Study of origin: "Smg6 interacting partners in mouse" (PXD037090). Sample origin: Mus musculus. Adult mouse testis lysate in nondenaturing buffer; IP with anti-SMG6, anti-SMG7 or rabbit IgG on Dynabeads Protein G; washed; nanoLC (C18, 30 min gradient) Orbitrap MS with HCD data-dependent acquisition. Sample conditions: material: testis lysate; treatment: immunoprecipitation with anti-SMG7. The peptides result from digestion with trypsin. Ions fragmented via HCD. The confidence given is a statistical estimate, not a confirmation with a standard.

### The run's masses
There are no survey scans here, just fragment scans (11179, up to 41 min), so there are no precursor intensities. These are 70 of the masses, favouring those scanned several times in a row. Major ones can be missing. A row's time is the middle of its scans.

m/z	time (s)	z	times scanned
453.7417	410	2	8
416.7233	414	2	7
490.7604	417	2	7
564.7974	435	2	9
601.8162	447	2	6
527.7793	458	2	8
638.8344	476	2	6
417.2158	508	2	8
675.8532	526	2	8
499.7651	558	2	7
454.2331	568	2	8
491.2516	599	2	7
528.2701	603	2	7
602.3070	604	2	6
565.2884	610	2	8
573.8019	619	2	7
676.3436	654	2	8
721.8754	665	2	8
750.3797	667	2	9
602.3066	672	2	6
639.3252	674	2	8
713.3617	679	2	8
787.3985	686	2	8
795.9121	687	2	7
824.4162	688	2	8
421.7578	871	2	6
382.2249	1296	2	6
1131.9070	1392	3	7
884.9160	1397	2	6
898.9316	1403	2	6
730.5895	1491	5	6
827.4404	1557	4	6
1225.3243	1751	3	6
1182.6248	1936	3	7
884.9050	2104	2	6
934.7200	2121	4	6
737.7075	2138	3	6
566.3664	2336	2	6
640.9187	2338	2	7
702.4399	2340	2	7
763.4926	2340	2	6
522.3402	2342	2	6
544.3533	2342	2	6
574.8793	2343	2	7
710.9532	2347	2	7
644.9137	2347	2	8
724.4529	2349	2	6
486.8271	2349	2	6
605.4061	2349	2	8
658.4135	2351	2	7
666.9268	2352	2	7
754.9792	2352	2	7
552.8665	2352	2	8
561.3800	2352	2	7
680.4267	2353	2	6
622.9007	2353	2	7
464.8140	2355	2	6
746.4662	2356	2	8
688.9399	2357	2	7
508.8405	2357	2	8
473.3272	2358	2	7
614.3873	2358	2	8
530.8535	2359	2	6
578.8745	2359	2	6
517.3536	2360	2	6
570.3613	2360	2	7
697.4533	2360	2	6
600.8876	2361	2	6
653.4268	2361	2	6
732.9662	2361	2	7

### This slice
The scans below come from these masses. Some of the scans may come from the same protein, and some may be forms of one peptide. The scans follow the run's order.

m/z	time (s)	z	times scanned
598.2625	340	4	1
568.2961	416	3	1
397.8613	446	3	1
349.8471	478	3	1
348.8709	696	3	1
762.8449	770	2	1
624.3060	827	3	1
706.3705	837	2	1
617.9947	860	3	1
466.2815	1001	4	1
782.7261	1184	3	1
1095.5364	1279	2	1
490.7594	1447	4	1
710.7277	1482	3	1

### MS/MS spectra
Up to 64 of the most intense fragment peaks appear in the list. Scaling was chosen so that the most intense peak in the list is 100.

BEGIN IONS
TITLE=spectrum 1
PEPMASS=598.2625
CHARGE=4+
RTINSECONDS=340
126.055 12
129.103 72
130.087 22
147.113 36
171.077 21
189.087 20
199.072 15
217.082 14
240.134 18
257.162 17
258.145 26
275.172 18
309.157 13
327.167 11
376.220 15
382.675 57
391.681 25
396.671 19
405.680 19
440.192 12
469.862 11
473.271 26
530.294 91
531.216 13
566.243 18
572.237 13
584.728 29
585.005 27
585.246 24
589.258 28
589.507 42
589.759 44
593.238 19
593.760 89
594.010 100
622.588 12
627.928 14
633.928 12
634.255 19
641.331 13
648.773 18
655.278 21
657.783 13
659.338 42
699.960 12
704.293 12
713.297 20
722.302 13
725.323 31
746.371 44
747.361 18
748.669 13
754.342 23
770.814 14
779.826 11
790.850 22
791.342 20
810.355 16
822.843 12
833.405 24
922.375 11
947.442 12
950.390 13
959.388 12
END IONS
Peak assignments: 147.113 [y1], 275.172 [y2], 376.220 [y3], 473.271 [y4], 530.294 [y5], 659.338 [y6], 746.371 [y7], 833.405 [y8], 947.442 [y9], 790.850 [y14++], 725.323 [y20+++], 754.342 [y21+++], 217.082 [b2], 810.355 [b8], 405.680 [b8++], 657.783 [b12++], 722.302 [b13++], 822.843 [b15++], 959.388 [b18++], 129.103 [y1-H2O], 130.087 [y1-NH3], 257.162 [y2-H2O], 258.145 [y2-NH3], 641.331 [y6-H2O], 199.072 [b2-H2O], 655.278 [b7-H2O], 396.671 [b8-H2O++], 440.192 [b9-H2O++], 584.728 [b11-H2O++], 648.773 [b12-H2O++], 713.297 [b13-H2O++], 770.814 [b14-NH3++], 922.375 [b17-NH3++], 950.390 [b18-H2O++], 189.087 [a2], 593.760 [precursor-H2O++++], 594.010 [precursor-NH3++++], 309.157 [int. PTQ-H2O], 327.167 [int. PTQ]
Candidate sequences:
1) ESGDRAGHSC(cam)EKENSSEGPTQK | confident, 99%

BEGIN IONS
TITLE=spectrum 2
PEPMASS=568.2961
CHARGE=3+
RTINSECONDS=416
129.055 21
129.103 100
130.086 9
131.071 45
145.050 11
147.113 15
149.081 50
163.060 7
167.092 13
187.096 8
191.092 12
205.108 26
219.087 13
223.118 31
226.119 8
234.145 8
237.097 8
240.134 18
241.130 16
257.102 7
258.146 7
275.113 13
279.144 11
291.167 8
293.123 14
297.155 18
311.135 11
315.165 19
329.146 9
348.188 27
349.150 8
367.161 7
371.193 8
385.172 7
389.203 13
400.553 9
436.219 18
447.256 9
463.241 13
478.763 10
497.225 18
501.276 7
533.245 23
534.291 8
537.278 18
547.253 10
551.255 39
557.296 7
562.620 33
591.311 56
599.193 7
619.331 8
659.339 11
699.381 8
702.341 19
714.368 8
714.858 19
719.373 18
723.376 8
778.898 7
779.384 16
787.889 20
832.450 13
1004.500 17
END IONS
Peak assignments: 147.113 [y1], 234.145 [y2], 291.167 [y3], 348.188 [y4], 447.256 [y5], 534.291 [y6], 591.311 [y7], 719.373 [y8], 832.450 [y9], 1004.500 [y11], 659.339 [y14++], 723.376 [y15++], 787.889 [y16++], 258.146 [b2], 699.381 [b6], 436.219 [b8++], 778.898 [b16++], 129.103 [y1-H2O], 130.086 [y1-NH3], 702.341 [y8-NH3], 714.368 [y15-H2O++], 714.858 [y15-NH3++], 779.384 [y16-NH3++], 240.134 [b2-H2O], 562.620 [precursor-NH3+++], 311.135 [int. EQA-H2O], 329.146 [int. EQA]
Candidate sequences:
1) KEQANKGDLQGSVGGSK | confident, 99%

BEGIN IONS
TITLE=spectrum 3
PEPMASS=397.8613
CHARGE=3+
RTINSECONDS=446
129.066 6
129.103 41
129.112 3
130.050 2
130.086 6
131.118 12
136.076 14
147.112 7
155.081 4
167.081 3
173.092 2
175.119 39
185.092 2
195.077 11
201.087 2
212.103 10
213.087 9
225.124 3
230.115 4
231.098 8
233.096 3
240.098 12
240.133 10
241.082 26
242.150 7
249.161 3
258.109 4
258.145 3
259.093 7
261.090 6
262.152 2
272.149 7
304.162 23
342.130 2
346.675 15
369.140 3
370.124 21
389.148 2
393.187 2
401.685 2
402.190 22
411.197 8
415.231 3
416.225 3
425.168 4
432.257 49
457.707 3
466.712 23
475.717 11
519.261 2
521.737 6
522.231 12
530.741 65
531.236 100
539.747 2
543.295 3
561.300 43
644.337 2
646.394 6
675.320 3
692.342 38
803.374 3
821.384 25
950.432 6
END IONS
Peak assignments: 175.119 [y1], 304.162 [y2], 432.257 [y3], 561.300 [y4], 692.342 [y5], 346.675 [y5++], 821.384 [y6], 411.197 [y6++], 950.432 [y7], 475.717 [y7++], 539.747 [y8++], 242.150 [b2], 415.231 [y3-NH3], 543.295 [y4-H2O], 272.149 [y4-H2O++], 675.320 [y5-NH3], 803.374 [y6-H2O], 402.190 [y6-H2O++], 466.712 [y7-H2O++], 530.741 [y8-H2O++], 531.236 [y8-NH3++], 225.124 [b2-NH3], 230.115 [int. QE-CO], 231.098 [int. EE-CO], 233.096 [int. EM-CO], 240.098 [int. QE-H2O], 240.133 [int. EK-H2O], 241.082 [int. EE-H2O], 258.109 [int. QE], 258.145 [int. EK], 259.093 [int. EE], 261.090 [int. EM]
Candidate sequences:
1) IQEEMEKER | confident, 99%

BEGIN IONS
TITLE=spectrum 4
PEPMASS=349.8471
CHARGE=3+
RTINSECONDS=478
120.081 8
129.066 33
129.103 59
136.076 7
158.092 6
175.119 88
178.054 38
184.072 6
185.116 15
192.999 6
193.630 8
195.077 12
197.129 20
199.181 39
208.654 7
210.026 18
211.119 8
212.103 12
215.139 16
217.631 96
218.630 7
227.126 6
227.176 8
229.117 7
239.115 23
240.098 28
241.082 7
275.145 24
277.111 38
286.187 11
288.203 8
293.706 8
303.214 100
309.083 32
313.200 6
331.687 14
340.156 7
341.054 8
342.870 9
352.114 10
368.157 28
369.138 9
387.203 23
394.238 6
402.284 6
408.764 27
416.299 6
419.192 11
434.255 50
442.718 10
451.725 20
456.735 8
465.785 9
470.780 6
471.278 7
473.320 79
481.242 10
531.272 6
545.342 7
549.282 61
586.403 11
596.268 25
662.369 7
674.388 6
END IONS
Peak assignments: 175.119 [y1], 303.214 [y2], 434.255 [y3], 217.631 [y3++], 549.282 [y4], 275.145 [y4++], 662.369 [y5], 331.687 [y5++], 158.092 [y1-NH3], 286.187 [y2-NH3], 531.272 [y4-H2O], 387.203 [y6-H2O++], 451.725 [y7-NH3++], 239.115 [b2-H2O], 240.098 [b2-NH3], 368.157 [b3-H2O], 369.138 [b3-NH3], 481.242 [b4-H2O], 596.268 [b5-H2O], 229.117 [int. ID]
Candidate sequences:
1) QQEIDMKR | confident, 99%

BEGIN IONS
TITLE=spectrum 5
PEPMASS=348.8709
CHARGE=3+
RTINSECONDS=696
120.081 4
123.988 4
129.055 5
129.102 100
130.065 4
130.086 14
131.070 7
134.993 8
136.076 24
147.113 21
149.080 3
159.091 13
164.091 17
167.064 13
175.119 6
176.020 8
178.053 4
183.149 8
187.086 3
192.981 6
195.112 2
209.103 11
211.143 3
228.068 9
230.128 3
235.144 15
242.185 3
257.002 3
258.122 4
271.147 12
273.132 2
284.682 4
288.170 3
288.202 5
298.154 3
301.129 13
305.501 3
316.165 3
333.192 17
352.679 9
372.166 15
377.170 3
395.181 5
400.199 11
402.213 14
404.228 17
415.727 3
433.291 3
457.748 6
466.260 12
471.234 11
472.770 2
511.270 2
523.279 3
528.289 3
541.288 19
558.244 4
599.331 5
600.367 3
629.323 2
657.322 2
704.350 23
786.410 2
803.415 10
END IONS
Peak assignments: 147.113 [y1], 333.192 [y2], 404.228 [y3], 541.288 [y4], 271.147 [y4++], 704.350 [y5], 352.679 [y5++], 803.415 [y6], 402.213 [y6++], 466.260 [y7++], 242.185 [b2], 129.102 [y1-H2O], 130.086 [y1-NH3], 316.165 [y2-NH3], 523.279 [y4-H2O], 457.748 [y7-NH3++], 372.166 [int. YHA], 395.181 [int. HAW], 400.199 [int. VYH], 471.234 [int. VYHA], 528.289 [int. KVYH], 558.244 [int. YHAW], 136.076 [Imm-Y], 159.091 [Imm-W]
Candidate sequences:
1) LKVYHAWK | confident, 99%

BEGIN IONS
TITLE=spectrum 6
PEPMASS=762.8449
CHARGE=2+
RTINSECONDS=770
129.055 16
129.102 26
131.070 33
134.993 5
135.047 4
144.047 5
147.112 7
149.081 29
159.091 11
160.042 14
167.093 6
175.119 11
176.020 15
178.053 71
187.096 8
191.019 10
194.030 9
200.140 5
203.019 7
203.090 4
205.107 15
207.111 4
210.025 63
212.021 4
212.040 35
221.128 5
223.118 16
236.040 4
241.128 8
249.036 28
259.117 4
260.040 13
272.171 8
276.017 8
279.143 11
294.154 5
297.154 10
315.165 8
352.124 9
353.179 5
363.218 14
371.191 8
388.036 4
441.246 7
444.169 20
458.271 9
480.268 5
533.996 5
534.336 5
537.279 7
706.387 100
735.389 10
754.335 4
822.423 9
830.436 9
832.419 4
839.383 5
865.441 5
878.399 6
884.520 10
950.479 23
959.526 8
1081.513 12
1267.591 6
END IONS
Peak assignments: 175.119 [y1], 272.171 [y2], 735.389 [y6], 822.423 [y7], 950.479 [y9], 1081.513 [y10], 1267.591 [y11], 444.169 [b3], 754.335 [precursor-NH3++], 159.091 [Imm-W]
Candidate sequences:
1) C(cam)PWMGASPTHQPR | probable, 90%

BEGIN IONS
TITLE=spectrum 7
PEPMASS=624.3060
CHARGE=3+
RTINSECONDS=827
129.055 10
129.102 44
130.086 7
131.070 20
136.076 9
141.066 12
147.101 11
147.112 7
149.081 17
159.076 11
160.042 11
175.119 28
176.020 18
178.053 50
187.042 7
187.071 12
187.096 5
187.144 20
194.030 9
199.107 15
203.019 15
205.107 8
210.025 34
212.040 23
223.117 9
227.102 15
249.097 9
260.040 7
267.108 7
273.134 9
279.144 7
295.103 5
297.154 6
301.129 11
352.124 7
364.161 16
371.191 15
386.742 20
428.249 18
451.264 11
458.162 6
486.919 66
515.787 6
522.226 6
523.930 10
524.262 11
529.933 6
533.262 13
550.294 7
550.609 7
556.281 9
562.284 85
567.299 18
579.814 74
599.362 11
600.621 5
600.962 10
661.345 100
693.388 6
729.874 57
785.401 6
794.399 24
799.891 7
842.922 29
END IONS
Peak assignments: 175.119 [y1], 386.742 [y7++], 451.264 [y8++], 515.787 [y9++], 579.814 [y11++], 661.345 [y12++], 729.874 [y13++], 794.399 [y14++], 529.933 [y14+++], 842.922 [y15++], 562.284 [y15+++], 187.071 [b2], 599.362 [y5-NH3], 159.076 [a2], 364.161 [int. PEH], 136.076 [Imm-Y]
Candidate sequences:
1) ADPEHYGAEEGVATLRR | confident, 99%

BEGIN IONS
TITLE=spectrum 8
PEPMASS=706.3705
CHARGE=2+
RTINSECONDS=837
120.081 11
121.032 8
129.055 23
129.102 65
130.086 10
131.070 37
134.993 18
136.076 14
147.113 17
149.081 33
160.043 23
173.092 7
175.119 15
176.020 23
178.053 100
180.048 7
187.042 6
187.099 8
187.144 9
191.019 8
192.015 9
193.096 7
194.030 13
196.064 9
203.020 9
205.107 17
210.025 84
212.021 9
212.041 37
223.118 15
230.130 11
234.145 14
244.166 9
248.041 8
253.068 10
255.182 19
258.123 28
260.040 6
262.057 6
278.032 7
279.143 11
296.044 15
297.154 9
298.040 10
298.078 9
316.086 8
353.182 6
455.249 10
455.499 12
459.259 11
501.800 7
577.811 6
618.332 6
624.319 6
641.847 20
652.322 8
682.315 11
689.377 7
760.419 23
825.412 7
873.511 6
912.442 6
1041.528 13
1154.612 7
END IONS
Peak assignments: 147.113 [y1], 234.145 [y2], 760.419 [y7], 1041.528 [y10], 1154.612 [y11], 577.811 [y11++], 258.123 [b2], 652.322 [b6], 129.102 [y1-H2O], 130.086 [y1-NH3], 230.130 [a2]
Candidate sequences:
1) AWLSGHPSQTISK | probable, 90%

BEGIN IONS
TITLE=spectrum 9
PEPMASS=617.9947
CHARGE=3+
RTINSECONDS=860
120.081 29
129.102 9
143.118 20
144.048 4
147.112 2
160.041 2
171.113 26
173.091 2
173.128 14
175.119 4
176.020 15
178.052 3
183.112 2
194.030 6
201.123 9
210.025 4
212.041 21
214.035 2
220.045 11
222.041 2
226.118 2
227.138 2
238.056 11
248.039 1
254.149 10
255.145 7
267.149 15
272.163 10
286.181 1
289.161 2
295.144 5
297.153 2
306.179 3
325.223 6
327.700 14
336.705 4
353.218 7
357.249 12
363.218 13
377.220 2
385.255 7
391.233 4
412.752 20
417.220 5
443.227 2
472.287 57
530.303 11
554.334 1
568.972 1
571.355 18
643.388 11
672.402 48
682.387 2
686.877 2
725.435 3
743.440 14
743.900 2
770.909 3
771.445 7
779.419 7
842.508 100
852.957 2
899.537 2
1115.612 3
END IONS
Peak assignments: 175.119 [y1], 289.161 [y2], 417.220 [y3], 530.303 [y4], 643.388 [y5], 771.445 [y6], 899.537 [y7], 1115.612 [y9], 686.877 [y11++], 743.900 [y12++], 779.419 [y13++], 852.957 [y14++], 568.972 [y14+++], 295.144 [b2], 770.909 [y13-NH3++], 267.149 [a2], 120.081 [Imm-F]
Candidate sequences:
1) FFANKETDKQILQNR | confident, 99%

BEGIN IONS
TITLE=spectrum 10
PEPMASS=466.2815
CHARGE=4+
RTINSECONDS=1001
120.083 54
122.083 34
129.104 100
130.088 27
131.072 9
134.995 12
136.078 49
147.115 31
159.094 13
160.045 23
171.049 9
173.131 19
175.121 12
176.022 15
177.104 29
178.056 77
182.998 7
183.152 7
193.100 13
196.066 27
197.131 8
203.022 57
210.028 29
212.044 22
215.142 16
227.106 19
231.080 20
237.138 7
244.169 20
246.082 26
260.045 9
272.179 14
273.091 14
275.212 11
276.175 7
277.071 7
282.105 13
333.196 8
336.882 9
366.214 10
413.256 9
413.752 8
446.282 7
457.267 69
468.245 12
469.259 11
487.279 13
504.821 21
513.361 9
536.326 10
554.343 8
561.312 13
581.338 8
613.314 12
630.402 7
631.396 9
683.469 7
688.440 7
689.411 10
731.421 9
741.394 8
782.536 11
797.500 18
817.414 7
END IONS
Peak assignments: 175.121 [y1], 272.179 [y2], 513.361 [y4], 683.469 [y6], 782.536 [y7], 504.821 [y9++], 336.882 [y9+++], 129.104 [b2++], 741.394 [b6]
Candidate sequences:
1) KKEPEEIPEVAVLKPR | possible, 45%

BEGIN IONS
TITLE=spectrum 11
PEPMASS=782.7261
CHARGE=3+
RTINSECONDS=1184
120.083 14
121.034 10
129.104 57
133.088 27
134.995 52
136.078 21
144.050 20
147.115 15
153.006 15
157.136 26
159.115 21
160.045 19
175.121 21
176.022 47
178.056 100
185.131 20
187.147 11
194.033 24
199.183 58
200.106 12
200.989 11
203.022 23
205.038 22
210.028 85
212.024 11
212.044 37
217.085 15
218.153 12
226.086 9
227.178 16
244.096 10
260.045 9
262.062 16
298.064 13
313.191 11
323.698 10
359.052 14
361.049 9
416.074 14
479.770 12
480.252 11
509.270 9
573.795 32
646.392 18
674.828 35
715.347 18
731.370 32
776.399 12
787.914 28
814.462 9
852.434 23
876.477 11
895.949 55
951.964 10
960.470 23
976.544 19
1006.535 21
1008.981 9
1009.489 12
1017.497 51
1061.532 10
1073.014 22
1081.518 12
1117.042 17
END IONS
Peak assignments: 175.121 [y1], 646.392 [y5], 323.698 [y5++], 509.270 [y9++], 573.795 [y10++], 674.828 [y12++], 731.370 [y13++], 787.914 [y14++], 852.434 [y15++], 895.949 [y16++], 960.470 [y17++], 1017.497 [y18++], 1081.518 [y19++], 1117.042 [y20++], 185.131 [b2], 313.191 [b3], 951.964 [y17-NH3++], 1008.981 [y18-NH3++], 1073.014 [y19-NH3++], 157.136 [a2], 1009.489 [y18-NH3++ M+1]
Candidate sequences:
1) IAQNESELISDEAQGDMALRR | probable, 90%

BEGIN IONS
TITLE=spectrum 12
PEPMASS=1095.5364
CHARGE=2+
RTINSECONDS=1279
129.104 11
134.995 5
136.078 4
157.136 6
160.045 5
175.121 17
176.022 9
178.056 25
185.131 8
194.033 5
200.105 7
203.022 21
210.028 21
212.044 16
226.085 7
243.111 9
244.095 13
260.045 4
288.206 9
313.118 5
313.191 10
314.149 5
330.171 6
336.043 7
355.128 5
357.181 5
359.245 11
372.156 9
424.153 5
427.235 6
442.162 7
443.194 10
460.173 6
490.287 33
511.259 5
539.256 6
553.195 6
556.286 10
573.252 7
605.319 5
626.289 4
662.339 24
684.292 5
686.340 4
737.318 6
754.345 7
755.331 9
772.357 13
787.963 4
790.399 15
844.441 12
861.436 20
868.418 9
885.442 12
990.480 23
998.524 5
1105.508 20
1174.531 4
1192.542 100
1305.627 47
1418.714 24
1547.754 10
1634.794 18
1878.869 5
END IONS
Relative to scan 11, the neutral mass is about 156.10 Da lighter. Shared peaks include that scan's b2, b3 and y1. Shifted by that mass: that scan's y5 to 490.287 (y4 here).
Peak assignments: 175.121 [y1], 288.206 [y2], 359.245 [y3], 490.287 [y4], 605.319 [y5], 662.339 [y6], 790.399 [y7], 861.436 [y8], 990.480 [y9], 1105.508 [y10], 1192.542 [y11], 1305.627 [y12], 1418.714 [y13], 1547.754 [y14], 1634.794 [y15], 185.131 [b2], 313.191 [b3], 427.235 [b4], 772.357 [b7], 885.442 [b8], 998.524 [b9], 1174.531 [y11-H2O], 539.256 [b5-NH3], 626.289 [b6-NH3], 754.345 [b7-H2O], 755.331 [b7-NH3], 868.418 [b8-NH3], 157.136 [a2], 200.105 [int. AQ], 226.085 [int. NE-H2O], 243.111 [int. QN], 244.095 [int. NE], 314.149 [int. AQN], 330.171 [int. SEL], 372.156 [int. QNE], 443.194 [int. AQNE], 460.173 [int. NESE]
Candidate sequences:
1) IAQNESELISDEAQGDMALR | probable, 90%

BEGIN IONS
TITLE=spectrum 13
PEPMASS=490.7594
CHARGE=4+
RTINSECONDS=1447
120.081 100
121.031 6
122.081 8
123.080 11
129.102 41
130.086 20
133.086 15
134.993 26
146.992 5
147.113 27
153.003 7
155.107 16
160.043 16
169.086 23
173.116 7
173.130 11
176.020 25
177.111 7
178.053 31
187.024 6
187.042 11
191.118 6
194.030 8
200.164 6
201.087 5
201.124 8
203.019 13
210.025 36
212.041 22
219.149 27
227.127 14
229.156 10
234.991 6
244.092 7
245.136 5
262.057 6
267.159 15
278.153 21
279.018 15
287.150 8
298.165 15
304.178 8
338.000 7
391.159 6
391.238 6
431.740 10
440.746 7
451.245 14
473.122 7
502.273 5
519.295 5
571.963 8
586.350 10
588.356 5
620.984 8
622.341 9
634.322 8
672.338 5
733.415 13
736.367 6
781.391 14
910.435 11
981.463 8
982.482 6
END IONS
Peak assignments: 147.113 [y1], 278.153 [y2], 391.238 [y3], 519.295 [y4], 634.322 [y5], 781.391 [y6], 910.435 [y7], 981.463 [y8], 571.963 [y14+++], 620.984 [y15+++], 129.102 [y1-H2O], 130.086 [y1-NH3], 502.273 [y4-NH3], 219.149 [a2], 391.159 [int. FDQ], 451.245 [int. FFR], 120.081 [Imm-F]
Candidate sequences:
1) VFFRPGKFAEFDQIMK | confident, 99%

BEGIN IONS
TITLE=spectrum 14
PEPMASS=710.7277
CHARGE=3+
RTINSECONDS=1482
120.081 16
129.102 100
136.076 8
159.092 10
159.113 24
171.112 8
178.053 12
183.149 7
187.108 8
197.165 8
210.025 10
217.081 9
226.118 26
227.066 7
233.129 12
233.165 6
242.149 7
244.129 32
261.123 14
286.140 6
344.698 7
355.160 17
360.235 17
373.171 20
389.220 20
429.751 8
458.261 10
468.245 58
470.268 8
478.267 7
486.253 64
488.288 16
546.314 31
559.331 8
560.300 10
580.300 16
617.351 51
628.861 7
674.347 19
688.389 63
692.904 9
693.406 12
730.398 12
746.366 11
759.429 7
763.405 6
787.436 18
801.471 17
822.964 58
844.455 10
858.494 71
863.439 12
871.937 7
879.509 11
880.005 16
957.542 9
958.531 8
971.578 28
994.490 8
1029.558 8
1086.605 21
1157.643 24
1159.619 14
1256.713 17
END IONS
Peak assignments: 617.351 [y5], 858.494 [y7], 429.751 [y7++], 971.578 [y8], 1256.713 [y10], 628.861 [y10++], 674.347 [b6], 787.436 [b7], 580.300 [b10++], 486.253 [y4-H2O], 244.129 [y4-NH3++], 759.429 [a7]
Candidate sequences:
1) HGHVRSLSERLLQLSLER | probable, 90%

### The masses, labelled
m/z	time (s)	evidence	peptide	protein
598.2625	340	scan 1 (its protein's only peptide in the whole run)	ESGDRAGHSC(cam)EKENSSEGPTQK	Spag16 (rests on one peptide)
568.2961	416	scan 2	KEQANKGDLQGSVGGSK	Kiaa1210
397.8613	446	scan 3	IQEEMEKER	Myo6
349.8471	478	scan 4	QQEIDMKR	Myo6
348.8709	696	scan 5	LKVYHAWK	Myo6
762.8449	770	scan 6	C(cam)PWMGASPTHQPR	Predicted gene, 56924 (A0A8V5KY98)
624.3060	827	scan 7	ADPEHYGAEEGVATLRR	Kiaa1210
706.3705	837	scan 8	AWLSGHPSQTISK	Kiaa1210
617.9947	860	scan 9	FFANKETDKQILQNR	Myo6
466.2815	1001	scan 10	KKEPEEIPEVAVLKPR (only a guess)	Kiaa1210, if the peptide is right
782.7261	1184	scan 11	IAQNESELISDEAQGDMALRR	Myo6
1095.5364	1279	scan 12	IAQNESELISDEAQGDMALR	Myo6
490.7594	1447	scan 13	VFFRPGKFAEFDQIMK	Myo6
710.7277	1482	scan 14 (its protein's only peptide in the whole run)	HGHVRSLSERLLQLSLER	Amotl2 (rests on one peptide)

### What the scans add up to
- Scans 2, 7 and 8: 3 peptides of Acrosomal protein KIAA1210 (Kiaa1210, E9Q0C6). These scans cover residues 1096-1112, 1175-1187 and 1535-1551 of its 1637 residues. Scan 10 may belong here too.
- Scans 3, 4, 5, 9, 11, 12 and 13: 7 peptides of Unconventional myosin-VI (Myo6, Q64331). These scans cover residues 281-295, 756-771, 929-937, 1016-1036, 1086-1093 and 1136-1143 of its 1262 residues.